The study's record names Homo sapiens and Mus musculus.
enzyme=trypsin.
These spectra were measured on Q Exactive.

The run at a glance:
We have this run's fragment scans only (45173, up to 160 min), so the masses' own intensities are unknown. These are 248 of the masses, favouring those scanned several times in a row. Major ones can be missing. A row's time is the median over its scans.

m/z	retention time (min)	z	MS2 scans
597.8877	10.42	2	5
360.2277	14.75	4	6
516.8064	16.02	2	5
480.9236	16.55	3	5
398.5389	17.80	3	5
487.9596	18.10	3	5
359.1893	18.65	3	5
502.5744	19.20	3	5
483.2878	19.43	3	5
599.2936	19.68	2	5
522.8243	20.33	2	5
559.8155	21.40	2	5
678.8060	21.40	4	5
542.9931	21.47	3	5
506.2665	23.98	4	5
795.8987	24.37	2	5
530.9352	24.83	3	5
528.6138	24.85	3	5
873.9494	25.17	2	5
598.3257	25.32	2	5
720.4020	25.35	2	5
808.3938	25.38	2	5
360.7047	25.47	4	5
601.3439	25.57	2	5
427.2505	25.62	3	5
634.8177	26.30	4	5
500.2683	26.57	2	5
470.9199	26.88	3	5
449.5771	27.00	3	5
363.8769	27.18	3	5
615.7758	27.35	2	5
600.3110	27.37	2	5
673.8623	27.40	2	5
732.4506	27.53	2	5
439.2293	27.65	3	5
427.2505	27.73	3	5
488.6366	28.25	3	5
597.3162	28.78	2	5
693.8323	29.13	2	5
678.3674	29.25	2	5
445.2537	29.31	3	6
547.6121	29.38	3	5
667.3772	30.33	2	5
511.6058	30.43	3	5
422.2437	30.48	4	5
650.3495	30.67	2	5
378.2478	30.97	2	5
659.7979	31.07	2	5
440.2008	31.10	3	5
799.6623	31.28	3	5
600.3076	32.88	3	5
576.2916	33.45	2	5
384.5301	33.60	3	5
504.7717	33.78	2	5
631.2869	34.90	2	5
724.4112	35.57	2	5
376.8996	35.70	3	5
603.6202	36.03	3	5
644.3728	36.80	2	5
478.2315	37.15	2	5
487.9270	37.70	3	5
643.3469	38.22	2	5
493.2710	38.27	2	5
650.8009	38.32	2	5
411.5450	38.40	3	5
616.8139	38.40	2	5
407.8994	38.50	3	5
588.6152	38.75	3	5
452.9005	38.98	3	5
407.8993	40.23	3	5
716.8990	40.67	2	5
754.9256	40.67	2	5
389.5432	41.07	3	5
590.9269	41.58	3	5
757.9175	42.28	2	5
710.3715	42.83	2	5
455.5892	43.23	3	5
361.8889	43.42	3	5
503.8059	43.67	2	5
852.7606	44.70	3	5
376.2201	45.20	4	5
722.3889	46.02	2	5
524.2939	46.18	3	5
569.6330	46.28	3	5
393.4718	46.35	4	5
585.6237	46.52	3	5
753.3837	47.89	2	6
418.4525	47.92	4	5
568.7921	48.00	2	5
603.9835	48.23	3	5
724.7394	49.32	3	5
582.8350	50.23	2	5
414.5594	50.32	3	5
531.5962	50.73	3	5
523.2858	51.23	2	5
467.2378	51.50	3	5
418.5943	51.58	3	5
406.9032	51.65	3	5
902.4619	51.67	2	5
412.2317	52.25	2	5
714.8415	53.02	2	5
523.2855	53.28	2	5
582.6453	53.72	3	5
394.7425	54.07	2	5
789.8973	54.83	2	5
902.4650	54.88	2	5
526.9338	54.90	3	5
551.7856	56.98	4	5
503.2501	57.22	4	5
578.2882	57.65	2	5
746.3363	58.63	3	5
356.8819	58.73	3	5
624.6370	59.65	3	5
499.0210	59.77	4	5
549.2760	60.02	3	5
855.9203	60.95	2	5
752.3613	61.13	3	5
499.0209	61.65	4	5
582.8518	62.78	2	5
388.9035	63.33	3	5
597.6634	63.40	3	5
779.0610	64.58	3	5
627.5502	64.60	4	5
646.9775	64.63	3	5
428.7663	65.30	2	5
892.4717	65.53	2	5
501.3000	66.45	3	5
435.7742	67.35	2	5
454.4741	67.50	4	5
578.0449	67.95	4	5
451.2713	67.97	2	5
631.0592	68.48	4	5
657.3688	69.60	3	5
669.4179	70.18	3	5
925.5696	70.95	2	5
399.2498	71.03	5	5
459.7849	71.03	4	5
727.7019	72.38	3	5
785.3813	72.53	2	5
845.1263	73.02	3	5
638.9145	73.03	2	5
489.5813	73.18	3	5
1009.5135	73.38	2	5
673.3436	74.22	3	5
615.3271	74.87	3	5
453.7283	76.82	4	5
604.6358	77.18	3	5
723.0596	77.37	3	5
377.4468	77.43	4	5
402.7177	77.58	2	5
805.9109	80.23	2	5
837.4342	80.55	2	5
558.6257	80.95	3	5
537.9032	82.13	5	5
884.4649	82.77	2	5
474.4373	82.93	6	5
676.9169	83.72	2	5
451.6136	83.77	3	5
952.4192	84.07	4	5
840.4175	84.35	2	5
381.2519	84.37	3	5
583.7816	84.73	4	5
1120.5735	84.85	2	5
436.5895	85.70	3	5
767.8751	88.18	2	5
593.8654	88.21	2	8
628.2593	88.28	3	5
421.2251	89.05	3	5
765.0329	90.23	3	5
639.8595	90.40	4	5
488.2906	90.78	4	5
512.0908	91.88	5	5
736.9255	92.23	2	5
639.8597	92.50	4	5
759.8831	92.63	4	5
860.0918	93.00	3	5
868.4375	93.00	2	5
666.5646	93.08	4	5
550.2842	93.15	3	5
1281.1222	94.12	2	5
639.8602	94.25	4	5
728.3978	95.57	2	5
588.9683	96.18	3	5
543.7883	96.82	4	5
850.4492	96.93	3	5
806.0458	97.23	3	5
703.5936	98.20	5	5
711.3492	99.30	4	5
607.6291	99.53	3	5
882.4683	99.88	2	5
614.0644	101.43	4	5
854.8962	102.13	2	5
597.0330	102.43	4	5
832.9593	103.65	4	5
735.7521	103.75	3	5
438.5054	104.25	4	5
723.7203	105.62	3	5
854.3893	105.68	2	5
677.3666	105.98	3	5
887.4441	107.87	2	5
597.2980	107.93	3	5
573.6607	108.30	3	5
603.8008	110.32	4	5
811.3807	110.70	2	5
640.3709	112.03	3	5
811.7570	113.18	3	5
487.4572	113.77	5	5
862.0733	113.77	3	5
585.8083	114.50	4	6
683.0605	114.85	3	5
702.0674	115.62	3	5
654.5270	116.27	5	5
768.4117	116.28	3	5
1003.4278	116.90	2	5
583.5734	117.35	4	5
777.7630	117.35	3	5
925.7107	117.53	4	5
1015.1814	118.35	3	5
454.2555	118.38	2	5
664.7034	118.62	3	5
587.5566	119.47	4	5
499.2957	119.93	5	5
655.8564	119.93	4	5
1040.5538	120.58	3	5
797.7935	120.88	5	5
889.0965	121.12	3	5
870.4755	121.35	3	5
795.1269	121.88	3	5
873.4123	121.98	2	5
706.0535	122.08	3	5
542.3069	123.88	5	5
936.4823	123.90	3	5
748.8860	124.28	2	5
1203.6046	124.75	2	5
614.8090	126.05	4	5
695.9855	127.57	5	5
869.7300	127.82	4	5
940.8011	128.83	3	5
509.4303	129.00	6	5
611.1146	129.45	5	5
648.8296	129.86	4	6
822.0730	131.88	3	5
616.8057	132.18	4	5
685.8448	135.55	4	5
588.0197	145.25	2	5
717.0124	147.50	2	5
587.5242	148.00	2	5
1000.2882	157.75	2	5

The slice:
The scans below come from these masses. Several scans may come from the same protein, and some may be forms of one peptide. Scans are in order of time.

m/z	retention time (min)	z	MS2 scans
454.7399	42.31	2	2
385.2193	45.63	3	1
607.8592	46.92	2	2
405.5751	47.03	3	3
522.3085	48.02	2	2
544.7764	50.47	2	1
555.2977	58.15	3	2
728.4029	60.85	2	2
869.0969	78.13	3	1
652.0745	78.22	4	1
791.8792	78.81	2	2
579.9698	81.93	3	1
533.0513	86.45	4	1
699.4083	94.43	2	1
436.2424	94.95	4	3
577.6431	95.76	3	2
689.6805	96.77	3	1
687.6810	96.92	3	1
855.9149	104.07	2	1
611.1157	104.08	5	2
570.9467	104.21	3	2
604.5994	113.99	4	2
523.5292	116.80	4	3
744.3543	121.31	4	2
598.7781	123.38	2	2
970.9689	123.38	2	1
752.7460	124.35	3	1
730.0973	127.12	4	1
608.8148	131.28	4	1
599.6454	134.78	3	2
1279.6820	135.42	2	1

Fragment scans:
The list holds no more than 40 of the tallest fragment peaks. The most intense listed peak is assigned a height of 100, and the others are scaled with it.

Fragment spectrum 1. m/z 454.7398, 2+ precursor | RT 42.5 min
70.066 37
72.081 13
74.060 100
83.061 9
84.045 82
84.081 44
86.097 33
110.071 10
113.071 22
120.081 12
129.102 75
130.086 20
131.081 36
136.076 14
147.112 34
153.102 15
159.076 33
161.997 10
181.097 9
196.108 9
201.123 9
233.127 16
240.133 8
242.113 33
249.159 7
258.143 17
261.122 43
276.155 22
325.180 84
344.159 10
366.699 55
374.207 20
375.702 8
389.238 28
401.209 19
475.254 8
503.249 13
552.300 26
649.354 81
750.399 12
Putative peptide: ASTPYIEK
Match probability: 0.99
Protein: FAST kinase domain-containing protein 4 (TBRG4, Q969Z0)
Peak assignments:
- 74.06: imm. T
- 325.18: y5++
- 84.05: imm. E-H2O
- 649.35: y5
- 129.10: y1-H2O
- 366.70: y6-H2O++
- 84.08: imm. K-NH3
- 261.12: internal PY
- 70.07: imm. P
- 131.08: a2
- 147.11: y1
- 242.11: b3-H2O
- 159.08: b2
- 86.10: imm. L/I
- 389.24: y3
- 552.30: y4
- 276.16: y2
- 374.21: internal PYI
- 130.09: y1-NH3
- 258.14: y2-H2O
- 233.13: internal PY-CO
- 136.08: imm. Y
- 503.25: internal PYIE
- 750.40: y6
- 475.25: internal TPYI
- 375.70: y6++

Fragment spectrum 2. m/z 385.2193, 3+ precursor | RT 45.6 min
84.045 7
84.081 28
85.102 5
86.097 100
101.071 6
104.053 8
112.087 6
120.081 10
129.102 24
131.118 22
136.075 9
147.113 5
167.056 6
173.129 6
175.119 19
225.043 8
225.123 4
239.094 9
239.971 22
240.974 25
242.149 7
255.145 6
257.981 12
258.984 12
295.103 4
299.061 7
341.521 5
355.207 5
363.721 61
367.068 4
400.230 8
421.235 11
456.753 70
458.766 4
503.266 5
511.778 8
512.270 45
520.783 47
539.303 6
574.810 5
Putative peptide: LQADGLRGAPR
Match probability: 0.99
Protein: Mitochondrial basic amino acids transporter (SLC25A29, Q8N8R3)
Peak assignments:
- 86.10: imm. L/I
- 456.75: y9++
- 363.72: y7++
- 520.78: y10++
- 512.27: y10-NH3++
- 175.12: y1
- 421.24: y8++
- 400.23: y4
- 511.78: y10-H2O++
- 242.15: b2
- 84.05: imm. Q-NH3
- 101.07: imm. Q
- 539.30: y5-NH3
- 255.15: y2-NH3
- 112.09: imm. R-NH3
- 355.21: y7-NH3++
- 225.12: b2-NH3

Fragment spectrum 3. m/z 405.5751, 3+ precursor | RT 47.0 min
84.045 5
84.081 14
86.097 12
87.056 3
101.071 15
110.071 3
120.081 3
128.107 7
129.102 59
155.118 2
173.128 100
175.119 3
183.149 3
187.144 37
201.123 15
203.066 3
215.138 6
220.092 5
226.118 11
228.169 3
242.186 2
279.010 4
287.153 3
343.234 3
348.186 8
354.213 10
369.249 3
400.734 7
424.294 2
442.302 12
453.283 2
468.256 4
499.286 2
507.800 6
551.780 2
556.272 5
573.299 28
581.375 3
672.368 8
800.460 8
Putative peptide: TVTIKVPQKNS
Match probability: 0.99
Protein: Aldehyde dehydrogenase X, mitochondrial (ALDH1B1, P30837)
Peak assignments:
- 173.13: a2
- 187.14: internal TI-CO
- 573.30: y5
- 201.12: b2
- 101.07: imm. Q
- 84.08: imm. K-NH3
- 86.10: imm. L/I
- 442.30: internal VTIK
- 226.12: internal PQ
- 354.21: internal PQK
- 800.46: y7
- 672.37: y6
- 348.19: y3
- 400.73: y7++
- 215.14: internal TI
- 507.80: y9++
- 556.27: y5-NH3
- 84.05: imm. Q-NH3
- 220.09: y2
- 468.26: internal PQKN
- 287.15: y5++
- 203.07: y2-NH3
- 343.23: internal TIK
- 228.17: internal KV
- 87.06: imm. N
- 242.19: internal IK
- 499.29: y9-NH3++
- 453.28: internal KVPQ

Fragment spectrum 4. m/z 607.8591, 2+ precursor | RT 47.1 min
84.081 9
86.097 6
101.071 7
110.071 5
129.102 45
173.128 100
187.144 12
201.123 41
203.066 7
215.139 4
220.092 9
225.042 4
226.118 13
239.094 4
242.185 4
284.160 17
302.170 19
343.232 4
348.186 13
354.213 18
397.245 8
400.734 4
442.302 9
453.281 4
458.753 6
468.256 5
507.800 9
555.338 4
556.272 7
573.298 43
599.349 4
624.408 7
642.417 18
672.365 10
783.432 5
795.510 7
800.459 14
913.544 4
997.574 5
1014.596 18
The same neutral mass as scan 3, at another charge and at about the same time. Shared peaks include that scan's b2, y2, y3, y5, y6, y7, y7++ and y9++.
Putative peptide: TVTIKVPQKNS
Match probability: 0.99
Protein: Aldehyde dehydrogenase X, mitochondrial (ALDH1B1, P30837)
Peak assignments:
- 173.13: a2
- 573.30: y5
- 201.12: b2
- 302.17: b3
- 1014.60: y9
- 642.42: b6
- 354.21: internal PQK
- 284.16: b3-H2O
- 800.46: y7
- 226.12: internal PQ
- 348.19: y3
- 187.14: internal TI-CO
- 672.37: y6
- 220.09: y2
- 442.30: internal VTIK
- 84.08: imm. K-NH3
- 507.80: y9++
- 397.25: b4-H2O
- 203.07: y2-NH3
- 556.27: y5-NH3
- 101.07: imm. Q
- 624.41: b6-H2O
- 86.10: imm. L/I
- 783.43: y7-NH3
- 468.26: internal PQKN
- 997.57: y9-NH3
- 242.19: internal IK
- 599.35: precursor-NH3++
- 913.54: y8
- 343.23: internal TIK
- 215.14: internal TI
- 453.28: internal KVPQ
- 400.73: y7++
- 555.34: b10++

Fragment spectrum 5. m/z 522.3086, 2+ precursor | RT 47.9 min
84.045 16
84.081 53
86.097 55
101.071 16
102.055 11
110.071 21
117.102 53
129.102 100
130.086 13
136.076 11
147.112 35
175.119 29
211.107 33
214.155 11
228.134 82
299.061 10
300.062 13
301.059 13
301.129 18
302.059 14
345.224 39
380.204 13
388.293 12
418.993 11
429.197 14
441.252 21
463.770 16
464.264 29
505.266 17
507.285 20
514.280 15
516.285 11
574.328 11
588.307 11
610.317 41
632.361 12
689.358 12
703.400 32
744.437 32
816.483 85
Putative peptide: VQLAEDLKK
Match probability: 0.99
Protein: Dynamin-like GTPase OPA1, mitochondrial (OPA1, O60313)
Peak assignments:
- 129.10: y1-H2O
- 816.48: y7
- 228.13: b2
- 86.10: imm. L/I
- 84.08: imm. K-NH3
- 147.11: y1
- 211.11: b2-NH3
- 703.40: y6
- 464.26: y8-NH3++
- 463.77: y8-H2O++
- 84.05: imm. E-H2O
- 101.07: imm. Q
- 429.20: internal LAED
- 130.09: y1-NH3
- 632.36: y5
- 388.29: y3
- 102.06: imm. E

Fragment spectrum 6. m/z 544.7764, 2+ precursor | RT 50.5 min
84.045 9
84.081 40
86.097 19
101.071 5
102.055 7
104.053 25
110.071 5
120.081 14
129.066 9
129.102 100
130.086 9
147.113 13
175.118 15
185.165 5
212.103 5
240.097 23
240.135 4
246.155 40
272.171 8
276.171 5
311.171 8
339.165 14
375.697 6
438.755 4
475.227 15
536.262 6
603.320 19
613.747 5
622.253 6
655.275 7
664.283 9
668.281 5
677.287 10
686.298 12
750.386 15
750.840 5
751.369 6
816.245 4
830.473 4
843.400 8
Putative peptide: [-17.0265]-QQVFKNDAR
Match probability: 0.99
Protein: Complex III assembly factor LYRM7 (LYRM7, Q5U5X0)
Peak assignments:
- 84.08: imm. K-NH3
- 246.16: y2
- 240.10: b2
- 603.32: y5
- 475.23: y4
- 750.39: y6
- 175.12: y1
- 339.17: b3
- 120.08: imm. F
- 84.05: a1
- 311.17: a3
- 843.40: b7
- 375.70: y6++
- 536.26: precursor-NH3++
- 101.07: imm. Q
- 212.10: a2

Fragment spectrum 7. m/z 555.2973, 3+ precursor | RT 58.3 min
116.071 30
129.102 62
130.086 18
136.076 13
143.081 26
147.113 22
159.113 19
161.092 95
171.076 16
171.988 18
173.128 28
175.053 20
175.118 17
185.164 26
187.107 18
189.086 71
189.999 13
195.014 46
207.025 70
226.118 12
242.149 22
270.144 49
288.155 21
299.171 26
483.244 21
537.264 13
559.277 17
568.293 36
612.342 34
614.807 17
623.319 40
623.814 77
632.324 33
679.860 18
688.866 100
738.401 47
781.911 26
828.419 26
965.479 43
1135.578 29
Putative peptide: TSVIQGIHTDHNTLK
Match probability: 0.99
Protein: Complex III assembly factor LYRM7 (LYRM7, Q5U5X0)
Peak assignments:
- 688.87: y12++
- 161.09: a2
- 623.81: y11-NH3++
- 189.09: b2
- 129.10: y1-H2O
- 270.14: b3-H2O
- 738.40: y13++
- 965.48: y8
- 623.32: y11-H2O++
- 568.29: y10++
- 612.34: y5
- 632.32: y11++
- 1135.58: y10
- 299.17: internal IQG
- 781.91: y14++
- 828.42: y7
- 242.15: internal IQ
- 147.11: y1
- 483.24: y8++
- 288.16: b3
- 159.11: internal SV-CO
- 187.11: internal SV
- 130.09: y1-NH3
- 679.86: y12-H2O++
- 171.08: b2-H2O

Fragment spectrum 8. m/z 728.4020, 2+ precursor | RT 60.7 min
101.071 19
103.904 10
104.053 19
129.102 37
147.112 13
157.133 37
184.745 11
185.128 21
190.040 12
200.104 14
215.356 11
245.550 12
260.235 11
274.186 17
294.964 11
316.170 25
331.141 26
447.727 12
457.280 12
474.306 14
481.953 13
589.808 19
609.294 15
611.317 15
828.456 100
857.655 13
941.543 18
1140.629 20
Putative peptide: AIMAQLPQEQKAK
Match probability: 0.99
Protein: Catenin alpha-1 (CTNNA1, P35221)
Peak assignments:
- 828.46: y7
- 157.13: a2
- 129.10: y1-H2O
- 331.14: internal MAQ
- 316.17: b3
- 185.13: b2
- 1140.63: y10
- 104.05: imm. M
- 101.07: imm. Q
- 941.54: y8
- 611.32: b6-NH3
- 200.10: internal AQ
- 474.31: y4
- 147.11: y1
- 457.28: y4-NH3

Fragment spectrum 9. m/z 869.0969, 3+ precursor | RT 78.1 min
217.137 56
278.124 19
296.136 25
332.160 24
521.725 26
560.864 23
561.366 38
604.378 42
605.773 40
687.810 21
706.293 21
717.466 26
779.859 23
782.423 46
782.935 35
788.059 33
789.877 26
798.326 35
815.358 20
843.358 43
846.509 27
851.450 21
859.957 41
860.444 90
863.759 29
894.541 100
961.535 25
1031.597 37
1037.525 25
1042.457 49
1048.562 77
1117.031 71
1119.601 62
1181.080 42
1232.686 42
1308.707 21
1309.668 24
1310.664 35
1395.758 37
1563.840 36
Putative peptide: MLKC[+57.0215]NEEHPAYLASDEITTVRK
Match probability: 0.99
Protein: Dynamin-like GTPase OPA1, mitochondrial (OPA1, O60313)
Peak assignments:
- 1048.56: y9
- 1117.03: y19++
- 1119.60: y10
- 217.14: a2
- 1042.46: b8
- 782.42: y14++
- 1181.08: y20++
- 1232.69: y11
- 604.38: y5
- 605.77: b10++
- 1395.76: y12
- 1563.84: y14
- 846.51: y7
- 521.73: b8++
- 717.47: y6
- 961.54: y8
- 332.16: internal PAY

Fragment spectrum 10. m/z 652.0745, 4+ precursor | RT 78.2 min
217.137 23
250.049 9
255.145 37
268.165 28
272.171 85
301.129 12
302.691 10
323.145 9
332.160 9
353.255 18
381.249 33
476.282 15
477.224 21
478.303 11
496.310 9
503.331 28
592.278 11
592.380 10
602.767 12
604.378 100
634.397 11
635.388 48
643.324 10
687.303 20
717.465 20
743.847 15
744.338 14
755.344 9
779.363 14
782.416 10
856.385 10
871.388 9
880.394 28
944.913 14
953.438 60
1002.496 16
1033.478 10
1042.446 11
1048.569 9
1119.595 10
The same neutral mass as scan 9, in a different charge state and at about the same time. The peaks in common include scan 9's b8, y5, y6, y9, y10 and y14++.
Putative peptide: MLKC[+57.0215]NEEHPAYLASDEITTVRK
Match probability: 0.90
Protein: Dynamin-like GTPase OPA1, mitochondrial (OPA1, O60313)
Peak assignments:
- 604.38: y5
- 503.33: y4
- 880.39: b15++
- 217.14: a2
- 717.47: y6
- 687.30: b11++
- 743.85: b12++
- 944.91: b16++
- 779.36: b13++
- 1042.45: b8
- 302.69: y5++
- 1119.60: y10
- 782.42: y14++
- 332.16: internal PAY
- 1048.57: y9
- 871.39: b15-H2O++

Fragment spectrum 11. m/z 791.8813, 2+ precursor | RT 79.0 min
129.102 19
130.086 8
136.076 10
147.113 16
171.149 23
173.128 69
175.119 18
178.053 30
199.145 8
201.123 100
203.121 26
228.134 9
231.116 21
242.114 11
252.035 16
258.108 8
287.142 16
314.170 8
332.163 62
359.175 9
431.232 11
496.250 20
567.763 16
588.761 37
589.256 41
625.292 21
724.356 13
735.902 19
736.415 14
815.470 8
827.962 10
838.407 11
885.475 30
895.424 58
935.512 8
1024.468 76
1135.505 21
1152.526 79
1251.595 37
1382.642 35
Putative peptide: TVMVQEGNVESAYR
Match probability: 0.99
Protein: Small ribosomal subunit protein bS21m (MRPS21, P82921)
Peak assignments:
- 201.12: b2
- 1152.53: y10
- 1024.47: y9
- 173.13: a2
- 332.16: b3
- 895.42: y8
- 1251.60: y11
- 1382.64: y12
- 203.12: internal VM-CO
- 625.29: y5
- 1135.51: y10-NH3
- 231.12: internal VM
- 496.25: y4
- 175.12: y1
- 567.76: y10-H2O++
- 724.36: y6
- 838.41: y7
- 431.23: b4
- 136.08: imm. Y
- 359.18: internal MVQ
- 228.13: internal VQ
- 258.11: internal QE

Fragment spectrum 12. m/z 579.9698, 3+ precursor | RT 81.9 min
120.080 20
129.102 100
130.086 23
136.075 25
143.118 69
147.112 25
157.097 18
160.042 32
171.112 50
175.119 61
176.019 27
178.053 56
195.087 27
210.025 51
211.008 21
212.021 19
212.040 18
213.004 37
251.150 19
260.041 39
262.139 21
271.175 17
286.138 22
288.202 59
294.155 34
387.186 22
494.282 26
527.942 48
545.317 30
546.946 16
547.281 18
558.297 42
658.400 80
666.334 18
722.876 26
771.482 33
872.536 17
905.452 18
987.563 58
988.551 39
Putative peptide: VGHLSEPLMNRLEDK
Match probability: 0.99
Protein: FAST kinase domain-containing protein 4 (TBRG4, Q969Z0)
Peak assignments:
- 129.10: a2
- 527.94: y13+++
- 558.30: y9++
- 294.16: b3
- 722.88: y12++
- 147.11: y1
- 130.09: y1-NH3
- 262.14: y2
- 666.33: y11++
- 905.45: y7
- 547.28: y14+++ M+1
- 157.10: b2
- 546.95: y14+++

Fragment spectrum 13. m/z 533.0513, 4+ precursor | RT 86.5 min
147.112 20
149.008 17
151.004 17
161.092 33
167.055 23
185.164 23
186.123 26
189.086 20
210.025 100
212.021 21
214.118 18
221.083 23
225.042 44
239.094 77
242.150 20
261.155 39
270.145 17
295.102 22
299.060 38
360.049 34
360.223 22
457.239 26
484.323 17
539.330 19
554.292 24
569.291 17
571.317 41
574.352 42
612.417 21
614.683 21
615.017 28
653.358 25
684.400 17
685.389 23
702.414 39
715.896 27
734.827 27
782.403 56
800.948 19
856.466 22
Relative to scan 7, the neutral mass is about 465.31 Da heavier. The peaks in common include scan 7's b2. Shifted by that mass, divided by the ion's charge: scan 7's y1 to 612.42 (y5 here), y8++ to 715.90 (y12++ here), y10++ to 800.95 (y14++ here).
Putative peptide: TSVIQGIHTDHNTLKLVPR
Match probability: 0.90
Protein: Complex III assembly factor LYRM7 (LYRM7, Q5U5X0)
Peak assignments:
- 161.09: a2
- 615.02: y16+++ M+1
- 715.90: y12++
- 186.12: y3++
- 856.47: y15-NH3++
- 614.68: y16+++
- 612.42: y5
- 189.09: b2
- 800.95: y14++
- 539.33: y9++
- 484.32: y4
- 569.29: b6-NH3
- 270.15: b3-H2O

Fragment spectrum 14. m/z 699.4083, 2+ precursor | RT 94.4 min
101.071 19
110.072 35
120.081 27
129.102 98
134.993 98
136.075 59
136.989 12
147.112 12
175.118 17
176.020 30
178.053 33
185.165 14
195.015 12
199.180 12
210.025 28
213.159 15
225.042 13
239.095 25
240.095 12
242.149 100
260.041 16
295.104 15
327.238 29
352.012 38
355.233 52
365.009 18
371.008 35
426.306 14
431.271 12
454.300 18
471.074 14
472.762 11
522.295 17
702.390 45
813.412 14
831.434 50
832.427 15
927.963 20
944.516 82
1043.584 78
Putative peptide: GALIVLEGVDRAGK
Match probability: 0.99
Protein: Thymidylate kinase (DTYMK, P23919)
Peak assignments:
- 242.15: b3
- 129.10: y1-H2O
- 944.52: y9
- 1043.58: y10
- 355.23: b4
- 831.43: y8
- 702.39: y7
- 327.24: a4
- 101.07: a2
- 454.30: b5
- 522.30: y10++
- 213.16: internal IV
- 813.41: y8-H2O
- 185.17: internal IV-CO
- 426.31: a5
- 431.27: y4
- 147.11: y1
- 472.76: y9++

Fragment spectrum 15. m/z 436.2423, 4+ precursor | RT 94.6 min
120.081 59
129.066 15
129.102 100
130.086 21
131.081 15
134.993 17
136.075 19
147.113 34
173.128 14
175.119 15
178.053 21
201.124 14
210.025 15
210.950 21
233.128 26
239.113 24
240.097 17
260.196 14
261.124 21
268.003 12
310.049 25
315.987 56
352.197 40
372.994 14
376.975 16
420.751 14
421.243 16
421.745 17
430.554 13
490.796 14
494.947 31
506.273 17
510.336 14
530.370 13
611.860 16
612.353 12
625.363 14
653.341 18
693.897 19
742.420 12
Putative peptide: ASTPYIEKQVDHLIK
Match probability: 0.99
Protein: FAST kinase domain-containing protein 4 (TBRG4, Q969Z0)
Peak assignments:
- 129.10: y1-H2O
- 147.11: y1
- 494.95: y12+++
- 130.09: y1-NH3
- 136.08: imm. Y
- 611.86: y10++
- 131.08: a2
- 260.20: y2
- 490.80: y8++
- 625.36: y5
- 510.34: y4

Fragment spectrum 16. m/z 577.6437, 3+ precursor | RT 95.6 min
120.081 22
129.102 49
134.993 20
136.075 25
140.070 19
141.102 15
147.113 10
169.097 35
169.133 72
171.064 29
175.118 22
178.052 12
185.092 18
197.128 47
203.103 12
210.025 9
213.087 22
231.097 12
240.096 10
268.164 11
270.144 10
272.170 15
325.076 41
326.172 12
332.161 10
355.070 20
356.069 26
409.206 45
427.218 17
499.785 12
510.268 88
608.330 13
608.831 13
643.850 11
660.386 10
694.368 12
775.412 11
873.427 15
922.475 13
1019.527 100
Putative peptide: ETITAPVPFDFTHKK
Match probability: 0.99
Protein: Elongation factor G, mitochondrial (GFM1, Q96RP9)
Peak assignments:
- 1019.53: y8
- 510.27: y8++
- 129.10: y1-H2O
- 213.09: b2-H2O
- 120.08: imm. F
- 427.22: b4-H2O
- 608.83: y10++ M+1
- 922.48: y7
- 608.33: y10++
- 231.10: b2
- 326.17: b3-H2O
- 203.10: a2
- 694.37: y12++
- 775.41: y6
- 268.16: internal APV
- 643.85: y11++
- 660.39: y5
- 270.14: internal TAP
- 147.11: y1

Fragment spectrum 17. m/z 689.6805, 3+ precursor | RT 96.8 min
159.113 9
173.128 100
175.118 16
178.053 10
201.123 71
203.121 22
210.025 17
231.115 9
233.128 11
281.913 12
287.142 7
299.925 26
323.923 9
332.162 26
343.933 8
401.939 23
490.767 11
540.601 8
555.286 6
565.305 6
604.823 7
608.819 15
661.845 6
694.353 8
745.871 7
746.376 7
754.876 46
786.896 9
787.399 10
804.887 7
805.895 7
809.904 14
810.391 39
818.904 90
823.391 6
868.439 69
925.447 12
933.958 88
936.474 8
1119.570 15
Against scan 11, the neutral mass is about 484.27 Da heavier. Shared peaks include scan 11's b2, b3 and y1.
Putative peptide: TVMVQEGNVESAYRTLNR
Match probability: 0.99
Protein: Small ribosomal subunit protein bS21m (MRPS21, P82921)
Peak assignments:
- 173.13: a2
- 818.90: y14++
- 933.96: y16++
- 201.12: b2
- 868.44: y15++
- 754.88: y13++
- 810.39: y14-NH3++
- 332.16: b3
- 203.12: internal VM-CO
- 175.12: y1
- 809.90: y14-H2O++
- 925.45: y16-NH3++
- 490.77: y8++
- 231.12: internal VM
- 746.38: y13-H2O++ M+1
- 604.82: y10++
- 745.87: y13-H2O++
- 555.29: y9++
- 661.85: y11++

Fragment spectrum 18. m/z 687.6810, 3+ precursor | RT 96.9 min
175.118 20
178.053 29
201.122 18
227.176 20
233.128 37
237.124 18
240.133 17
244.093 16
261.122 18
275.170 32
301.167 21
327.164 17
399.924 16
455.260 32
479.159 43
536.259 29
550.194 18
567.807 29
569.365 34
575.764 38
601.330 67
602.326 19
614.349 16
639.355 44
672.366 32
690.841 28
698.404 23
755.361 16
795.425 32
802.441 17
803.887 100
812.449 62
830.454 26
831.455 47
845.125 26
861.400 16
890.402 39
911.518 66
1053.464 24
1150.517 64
Putative peptide: KDLLVENVPYCDAPTQKQ
Match probability: 0.99
Protein: Complex III assembly factor LYRM7 (LYRM7, Q5U5X0)
Peak assignments:
- 601.33: y5
- 911.52: b8
- 1150.52: y10
- 812.45: b7
- 479.16: internal PYCD
- 890.40: y8
- 575.76: y10++
- 233.13: internal PY-CO
- 569.37: b5
- 672.37: y6
- 795.43: b7-NH3
- 455.26: internal PTQK
- 275.17: y2
- 1053.46: y9
- 698.40: b6
- 301.17: y5++
- 227.18: internal LL
- 261.12: internal PY
- 550.19: internal PYCDA
- 327.16: internal PTQ
- 244.09: internal EN

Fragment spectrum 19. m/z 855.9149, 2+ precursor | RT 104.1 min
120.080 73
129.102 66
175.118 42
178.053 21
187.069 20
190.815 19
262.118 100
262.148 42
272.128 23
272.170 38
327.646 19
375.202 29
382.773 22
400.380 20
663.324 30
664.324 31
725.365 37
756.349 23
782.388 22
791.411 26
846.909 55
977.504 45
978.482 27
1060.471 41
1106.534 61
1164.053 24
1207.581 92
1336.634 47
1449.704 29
Putative peptide: FNLETEWKNNYPR
Match probability: 0.99
Protein: Dynamin-like GTPase OPA1, mitochondrial (OPA1, O60313)
Peak assignments:
- 262.12: b2
- 1207.58: y9
- 120.08: imm. F
- 1106.53: y8
- 846.91: precursor-H2O++
- 1336.63: y10
- 977.50: y7
- 175.12: y1
- 272.17: y2
- 725.37: y11++
- 663.32: y5
- 375.20: b3
- 1449.70: y11
- 791.41: y6
- 782.39: y12++

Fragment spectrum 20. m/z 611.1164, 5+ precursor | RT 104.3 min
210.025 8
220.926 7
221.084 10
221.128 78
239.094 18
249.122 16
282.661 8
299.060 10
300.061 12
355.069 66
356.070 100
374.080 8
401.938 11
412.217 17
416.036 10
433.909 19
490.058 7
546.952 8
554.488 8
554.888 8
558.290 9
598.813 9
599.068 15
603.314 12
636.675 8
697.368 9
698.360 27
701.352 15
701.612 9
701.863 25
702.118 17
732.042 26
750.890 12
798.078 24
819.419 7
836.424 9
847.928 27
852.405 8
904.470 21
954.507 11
Putative peptide: TFPTVNPTTGEVIGHVAEGDRADVDRAVK
Match probability: 0.90
Protein: Aldehyde dehydrogenase X, mitochondrial (ALDH1B1, P30837)
Peak assignments:
- 221.13: a2
- 698.36: y20+++
- 847.93: y16++
- 732.04: y21+++
- 798.08: y23+++
- 904.47: y17++
- 412.22: internal PTVN
- 249.12: b2
- 701.35: y13++
- 603.31: y17+++
- 750.89: y14++
- 819.42: y15++

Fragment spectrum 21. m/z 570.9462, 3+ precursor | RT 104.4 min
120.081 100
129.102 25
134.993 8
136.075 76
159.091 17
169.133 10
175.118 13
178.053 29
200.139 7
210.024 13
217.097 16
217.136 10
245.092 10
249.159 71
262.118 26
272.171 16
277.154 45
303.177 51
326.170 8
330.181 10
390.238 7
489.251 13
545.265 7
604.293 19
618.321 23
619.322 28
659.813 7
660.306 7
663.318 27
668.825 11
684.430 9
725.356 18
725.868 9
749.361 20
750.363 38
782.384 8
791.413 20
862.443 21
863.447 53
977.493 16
The same neutral mass as scan 19, at another charge and at about the same time. Recurring here: that scan's b2, y1, y2, y5, y6, y7, y11++ and y12++.
Putative peptide: FNLETEWKNNYPR
Match probability: 0.99
Protein: Dynamin-like GTPase OPA1, mitochondrial (OPA1, O60313)
Peak assignments:
- 120.08: imm. F
- 136.08: imm. Y
- 663.32: y5
- 262.12: b2
- 791.41: y6
- 604.29: y9++
- 725.36: y11++
- 159.09: imm. W
- 977.49: y7
- 272.17: y2
- 489.25: y7++
- 175.12: y1
- 245.09: b2-NH3
- 782.38: y12++
- 660.31: y10-NH3++
- 659.81: y10-H2O++

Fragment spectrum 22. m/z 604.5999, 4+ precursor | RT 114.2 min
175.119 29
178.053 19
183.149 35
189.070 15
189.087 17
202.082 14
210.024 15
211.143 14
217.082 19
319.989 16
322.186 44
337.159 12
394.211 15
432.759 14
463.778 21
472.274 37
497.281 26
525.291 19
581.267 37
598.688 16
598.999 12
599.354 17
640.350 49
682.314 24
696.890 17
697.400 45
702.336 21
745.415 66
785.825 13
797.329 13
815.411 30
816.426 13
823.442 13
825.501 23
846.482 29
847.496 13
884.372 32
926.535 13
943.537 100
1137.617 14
Putative peptide: MGLKGPLKTPIAAGHPSMNLLLR
Match probability: 0.90
Protein: Isocitrate dehydrogenase [NAD] subunit alpha, mitochondrial (IDH3A, P50213)
Peak assignments:
- 943.54: y8
- 745.42: y14++
- 640.35: y12++
- 697.40: b7
- 472.27: y8++
- 183.15: internal PL-CO
- 175.12: y1
- 846.48: y7
- 497.28: y14+++
- 825.50: b8
- 463.78: b9++
- 696.89: y13++
- 189.07: b2
- 1137.62: y10
- 211.14: internal PL
- 337.16: internal AAGH

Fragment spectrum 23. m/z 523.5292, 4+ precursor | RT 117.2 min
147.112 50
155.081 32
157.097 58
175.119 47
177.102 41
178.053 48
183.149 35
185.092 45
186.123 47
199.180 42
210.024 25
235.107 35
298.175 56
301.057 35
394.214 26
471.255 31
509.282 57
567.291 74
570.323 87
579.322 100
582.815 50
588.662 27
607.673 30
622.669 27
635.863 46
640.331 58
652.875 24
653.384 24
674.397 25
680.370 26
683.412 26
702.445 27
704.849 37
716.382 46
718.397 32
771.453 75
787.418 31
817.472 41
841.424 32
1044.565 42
Putative peptide: NVKEVLEDFAEDGEKKIK
Match probability: 0.99
Protein: Dynamin-like GTPase OPA1, mitochondrial (OPA1, O60313)
Peak assignments:
- 570.32: b5
- 640.33: y11++
- 509.28: y9++
- 582.82: y10++
- 147.11: y1
- 186.12: a2
- 817.47: y7
- 704.85: y12++
- 471.26: b4
- 702.45: y6
- 683.41: b6

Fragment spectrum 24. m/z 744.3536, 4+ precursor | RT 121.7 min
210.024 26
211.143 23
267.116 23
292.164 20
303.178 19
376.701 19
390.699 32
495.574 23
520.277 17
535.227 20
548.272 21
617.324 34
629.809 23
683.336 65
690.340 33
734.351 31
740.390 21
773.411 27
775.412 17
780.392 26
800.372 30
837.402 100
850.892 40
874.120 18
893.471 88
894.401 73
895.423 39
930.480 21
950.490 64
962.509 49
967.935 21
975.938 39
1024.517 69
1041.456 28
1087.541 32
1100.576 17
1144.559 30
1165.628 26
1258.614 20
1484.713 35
Putative peptide: YKVEYPIMYSTDPENGHIFNC[+57.0215]IQR
Match probability: 0.99
Protein: Glutathione S-transferase 3, mitochondrial (MGST3, O14880)
Peak assignments:
- 837.40: y6
- 893.47: b7
- 894.40: y15++
- 1024.52: b8
- 683.34: b5
- 950.49: y7
- 850.89: y14++
- 975.94: y16++
- 1484.71: y12
- 690.34: y5
- 1087.54: y8
- 390.70: b6++
- 734.35: y12-NH3++
- 1144.56: y9
- 800.37: y13++
- 1041.46: y17++
- 780.39: b6
- 211.14: internal PI
- 495.57: y12+++
- 629.81: y10++
- 292.16: b2
- 1258.61: y10
- 535.23: internal PENGH
- 303.18: y2
- 520.28: b4

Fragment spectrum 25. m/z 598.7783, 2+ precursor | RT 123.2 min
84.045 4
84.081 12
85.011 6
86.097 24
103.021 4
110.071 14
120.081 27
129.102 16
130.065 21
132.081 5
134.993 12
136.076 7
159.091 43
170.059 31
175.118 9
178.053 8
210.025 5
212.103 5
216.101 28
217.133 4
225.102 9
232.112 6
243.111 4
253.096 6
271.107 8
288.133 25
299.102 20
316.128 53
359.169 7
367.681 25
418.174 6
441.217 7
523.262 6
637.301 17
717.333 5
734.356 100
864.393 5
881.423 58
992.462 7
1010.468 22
Putative peptide: WEFPNFNSR
Match probability: 0.99
Protein: FAST kinase domain-containing protein 4 (TBRG4, Q969Z0)
Peak assignments:
- 734.36: y6
- 881.42: y7
- 316.13: b2
- 159.09: imm. W
- 120.08: imm. F
- 367.68: y6++
- 288.13: a2
- 1010.47: y8
- 637.30: y5
- 175.12: y1
- 992.46: y8-H2O
- 359.17: y3-NH3
- 441.22: y7++
- 523.26: y4
- 717.33: y6-NH3
- 864.39: y7-NH3
- 212.10: internal PN
- 84.05: imm. E-H2O

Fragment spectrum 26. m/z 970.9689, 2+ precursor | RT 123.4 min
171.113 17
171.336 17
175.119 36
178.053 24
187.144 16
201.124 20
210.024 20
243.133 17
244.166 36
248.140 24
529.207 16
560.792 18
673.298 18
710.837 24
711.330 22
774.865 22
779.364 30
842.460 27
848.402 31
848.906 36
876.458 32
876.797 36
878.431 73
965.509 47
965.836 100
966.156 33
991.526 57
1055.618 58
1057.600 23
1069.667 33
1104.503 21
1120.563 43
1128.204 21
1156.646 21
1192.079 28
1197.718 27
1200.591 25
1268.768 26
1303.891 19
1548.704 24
Putative peptide: none found

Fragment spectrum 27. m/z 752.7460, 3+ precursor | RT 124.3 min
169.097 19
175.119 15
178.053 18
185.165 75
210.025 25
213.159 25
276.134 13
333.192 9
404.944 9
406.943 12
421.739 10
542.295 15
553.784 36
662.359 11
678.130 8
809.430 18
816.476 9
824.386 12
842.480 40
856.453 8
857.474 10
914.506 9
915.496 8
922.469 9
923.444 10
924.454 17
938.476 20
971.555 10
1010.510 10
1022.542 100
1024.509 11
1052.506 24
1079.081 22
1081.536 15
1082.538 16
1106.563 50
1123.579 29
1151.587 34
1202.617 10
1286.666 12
Putative peptide: VLSEDAIRTATEKPLGELWK
Match probability: 0.90
Protein: Thymidylate kinase (DTYMK, P23919)
Peak assignments:
- 1022.54: y18++
- 185.17: a2
- 842.48: y7
- 213.16: b2
- 1079.08: y19++
- 1286.67: b12
- 421.74: y7++
- 914.51: y16++
- 333.19: y2
Looks chimeric with: AGGPGLERGEAGVPAEFSIWTR [z=3] - y1 175.12, y5 662.36, y6 809.43, b10 924.45, y7 938.48, b12 1052.51, y9 1106.56, b13 1151.59

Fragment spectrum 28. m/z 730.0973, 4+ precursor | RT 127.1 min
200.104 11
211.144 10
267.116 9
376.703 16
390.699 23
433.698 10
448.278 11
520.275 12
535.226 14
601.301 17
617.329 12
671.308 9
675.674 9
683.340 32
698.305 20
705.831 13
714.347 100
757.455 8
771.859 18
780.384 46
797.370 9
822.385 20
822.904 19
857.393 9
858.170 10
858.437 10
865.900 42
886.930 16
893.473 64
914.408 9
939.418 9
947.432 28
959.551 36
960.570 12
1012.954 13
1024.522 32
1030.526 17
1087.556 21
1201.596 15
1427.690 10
Relative to scan 24, the neutral mass is about 57.03 Da lighter. Shared peaks include scan 24's b4, b5, b6, b6++, b7 and b8. Shifted by that mass, divided by the ion's charge: that scan's y8 to 1030.53, y9 to 1087.56, y10 to 1201.60, y10++ to 601.30, y12 to 1427.69.
Putative peptide: YKVEYPIMYSTDPENGHIFNCIQR
Match probability: 0.99
Protein: Glutathione S-transferase 3, mitochondrial (MGST3, O14880)
Peak assignments:
- 714.35: y12++
- 893.47: b7
- 780.38: b6
- 865.90: y15++
- 1024.52: b8
- 683.34: b5
- 947.43: y16++
- 390.70: b6++
- 1087.56: y9
- 822.39: y14++
- 771.86: y13++
- 1030.53: y8
- 601.30: y10++
- 1201.60: y10
- 535.23: internal PENGH
- 705.83: y12-NH3++
- 1012.95: b17++
- 520.28: b4
- 1427.69: y12
- 211.14: internal PI
- 857.39: y15-NH3++

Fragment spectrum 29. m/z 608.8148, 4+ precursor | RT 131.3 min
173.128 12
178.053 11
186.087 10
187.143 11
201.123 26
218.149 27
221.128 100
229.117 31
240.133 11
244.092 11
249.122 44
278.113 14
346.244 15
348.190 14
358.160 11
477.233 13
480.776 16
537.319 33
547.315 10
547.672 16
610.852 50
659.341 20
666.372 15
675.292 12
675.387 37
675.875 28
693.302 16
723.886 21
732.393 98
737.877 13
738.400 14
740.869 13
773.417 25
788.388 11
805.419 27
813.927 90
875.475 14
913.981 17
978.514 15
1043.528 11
Putative peptide: TFVEESIYNEFLERTVEKAK
Match probability: 0.99
Protein: Aldehyde dehydrogenase X, mitochondrial (ALDH1B1, P30837)
Peak assignments:
- 221.13: a2
- 732.39: y12++
- 813.93: y13++
- 610.85: y10++
- 249.12: b2
- 537.32: y9++
- 229.12: internal VE
- 218.15: y2
- 805.42: y13-NH3++
- 201.12: y2-NH3
- 723.89: y12-NH3++
- 913.98: y15++
- 693.30: b6
- 480.78: y8++
- 346.24: y3
- 666.37: y11-H2O++
- 978.51: y16++
- 278.11: internal YN
- 348.19: b3
- 477.23: b4
- 675.29: b6-H2O
- 358.16: internal VEE
- 788.39: b7-H2O
- 244.09: internal NE

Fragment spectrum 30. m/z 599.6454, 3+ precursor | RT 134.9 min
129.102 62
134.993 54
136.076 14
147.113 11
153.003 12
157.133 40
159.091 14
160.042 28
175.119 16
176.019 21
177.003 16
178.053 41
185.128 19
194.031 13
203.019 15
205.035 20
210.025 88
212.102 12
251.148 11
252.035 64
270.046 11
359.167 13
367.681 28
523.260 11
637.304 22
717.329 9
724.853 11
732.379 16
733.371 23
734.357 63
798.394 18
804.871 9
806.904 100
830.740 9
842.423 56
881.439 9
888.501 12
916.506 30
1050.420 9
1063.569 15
Relative to scan 25, the neutral mass is about 600.37 Da heavier. The peaks in common include that scan's y1, y4, y5, y6 and y6++. Moved by the same mass: that scan's b2 to 916.51 (b7 here).
Putative peptide: LAFLRWEFPNFNSR
Match probability: 0.90
Alternatives: IAFLRWEFPNFNSR, 0.10
The sequence fits with Ile and with Leu.
Protein: FAST kinase domain-containing protein 4 (TBRG4, Q969Z0)
Peak assignments (top candidate):
- 806.90: y12++
- 734.36: y6
- 842.42: y13++
- 157.13: a2
- 916.51: b7
- 367.68: y6++
- 733.37: y11++
- 637.30: y5
- 185.13: b2
- 798.39: y12-NH3++
- 175.12: y1
- 1063.57: b8
- 159.09: imm. W
- 359.17: y3-NH3
- 212.10: internal PN
- 724.85: y11-NH3++
- 523.26: y4
- 717.33: y6-NH3

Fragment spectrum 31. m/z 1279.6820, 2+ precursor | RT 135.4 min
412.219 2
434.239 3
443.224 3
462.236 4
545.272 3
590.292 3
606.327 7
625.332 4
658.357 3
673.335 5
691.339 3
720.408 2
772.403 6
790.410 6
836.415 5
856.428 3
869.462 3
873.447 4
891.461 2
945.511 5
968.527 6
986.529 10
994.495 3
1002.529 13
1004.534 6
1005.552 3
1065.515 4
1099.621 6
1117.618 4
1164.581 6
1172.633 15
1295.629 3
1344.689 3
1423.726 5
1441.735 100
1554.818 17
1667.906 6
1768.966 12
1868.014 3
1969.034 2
Putative peptide: FTGGVQTVTLIPGDGIGPEISAAVMK
Match probability: 0.90
Protein: Isocitrate dehydrogenase [NAD] subunit alpha, mitochondrial (IDH3A, P50213)
Peak assignments:
- 1441.74: y15
- 1554.82: y16
- 1172.63: y12
- 1002.53: y10
- 1768.97: y18
- 986.53: b10-H2O
- 606.33: y6
- 1667.91: y17
- 772.40: b8-H2O
- 1099.62: b11-H2O
- 1004.53: b10
- 790.41: b8
- 945.51: y9
- 1423.73: y15-H2O
- 673.34: b7-H2O
- 873.45: b9-H2O
- 462.24: b5
- 1117.62: b11
- 590.29: b6
- 1344.69: y14
- 1868.01: y19
- 434.24: a5
- 691.34: b7
- 891.46: b9

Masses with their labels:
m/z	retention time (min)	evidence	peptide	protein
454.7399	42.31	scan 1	ASTPYIEK	TBRG4
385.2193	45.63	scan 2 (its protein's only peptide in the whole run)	LQADGLRGAPR	SLC25A29 (rests on one peptide)
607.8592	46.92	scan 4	TVTIKVPQKNS	ALDH1B1
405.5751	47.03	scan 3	TVTIKVPQKNS	ALDH1B1
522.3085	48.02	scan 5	VQLAEDLKK	OPA1
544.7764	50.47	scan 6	[-17.0265]-QQVFKNDAR	LYRM7
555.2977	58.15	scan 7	TSVIQGIHTDHNTLK	LYRM7
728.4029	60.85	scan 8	AIMAQLPQEQKAK	CTNNA1
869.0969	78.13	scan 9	MLKC[+57.0215]NEEHPAYLASDEITTVRK	OPA1
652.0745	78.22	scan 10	MLKC[+57.0215]NEEHPAYLASDEITTVRK	OPA1
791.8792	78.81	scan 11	TVMVQEGNVESAYR	MRPS21
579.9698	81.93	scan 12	VGHLSEPLMNRLEDK	TBRG4
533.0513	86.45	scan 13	TSVIQGIHTDHNTLKLVPR	LYRM7
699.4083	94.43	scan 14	GALIVLEGVDRAGK	DTYMK
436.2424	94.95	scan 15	ASTPYIEKQVDHLIK	TBRG4
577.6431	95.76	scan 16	ETITAPVPFDFTHKK	GFM1
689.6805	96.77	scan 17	TVMVQEGNVESAYRTLNR	MRPS21
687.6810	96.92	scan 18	KDLLVENVPYCDAPTQKQ	LYRM7
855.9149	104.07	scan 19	FNLETEWKNNYPR	OPA1
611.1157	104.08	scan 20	TFPTVNPTTGEVIGHVAEGDRADVDRAVK	ALDH1B1
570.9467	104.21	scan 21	FNLETEWKNNYPR	OPA1
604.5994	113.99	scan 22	MGLKGPLKTPIAAGHPSMNLLLR	IDH3A
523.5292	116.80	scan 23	NVKEVLEDFAEDGEKKIK	OPA1
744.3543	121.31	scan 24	YKVEYPIMYSTDPENGHIFNC[+57.0215]IQR	MGST3
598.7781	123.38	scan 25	WEFPNFNSR	TBRG4
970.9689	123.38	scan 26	unknown	-
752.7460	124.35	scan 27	VLSEDAIRTATEKPLGELWK	DTYMK
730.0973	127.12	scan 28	YKVEYPIMYSTDPENGHIFNCIQR	MGST3
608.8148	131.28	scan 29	TFVEESIYNEFLERTVEKAK	ALDH1B1
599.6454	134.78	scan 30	LAFLRWEFPNFNSR	TBRG4
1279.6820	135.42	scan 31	FTGGVQTVTLIPGDGIGPEISAAVMK	IDH3A

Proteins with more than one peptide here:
- Scans 1, 12, 15, 25 and 30: 5 peptides of FAST kinase domain-containing protein 4 (TBRG4, Q969Z0). These scans cover residues 63-77, 231-245 and 561-574 of its 631 residues.
- Scans 3, 4, 20 and 29: 3 peptides of Aldehyde dehydrogenase X, mitochondrial (ALDH1B1, P30837). These scans cover residues 53-81, 325-344 and 507-517 of its 517 residues.
- Scans 5, 9, 10, 19, 21 and 23: 4 peptides of Dynamin-like GTPase OPA1, mitochondrial (OPA1, O60313). These scans cover residues 572-584, 798-819, 909-926 and 933-941 of its 960 residues.
- Scans 6, 7, 13 and 18: 4 peptides of Complex III assembly factor LYRM7 (LYRM7, Q5U5X0). These scans cover residues 19-27 and 68-104 of its 104 residues.
- Scans 11 and 17: 2 peptides of Small ribosomal subunit protein bS21m (MRPS21, P82921). These scans cover residues 11-28 of its 87 residues.
- Scans 14 and 27: 2 peptides of Thymidylate kinase (DTYMK, P23919). These scans cover residues 6-19 and 193-212 of its 212 residues.
- Scans 22 and 31: 2 peptides of Isocitrate dehydrogenase [NAD] subunit alpha, mitochondrial (IDH3A, P50213). These scans cover residues 27-52 and 93-115 of its 366 residues.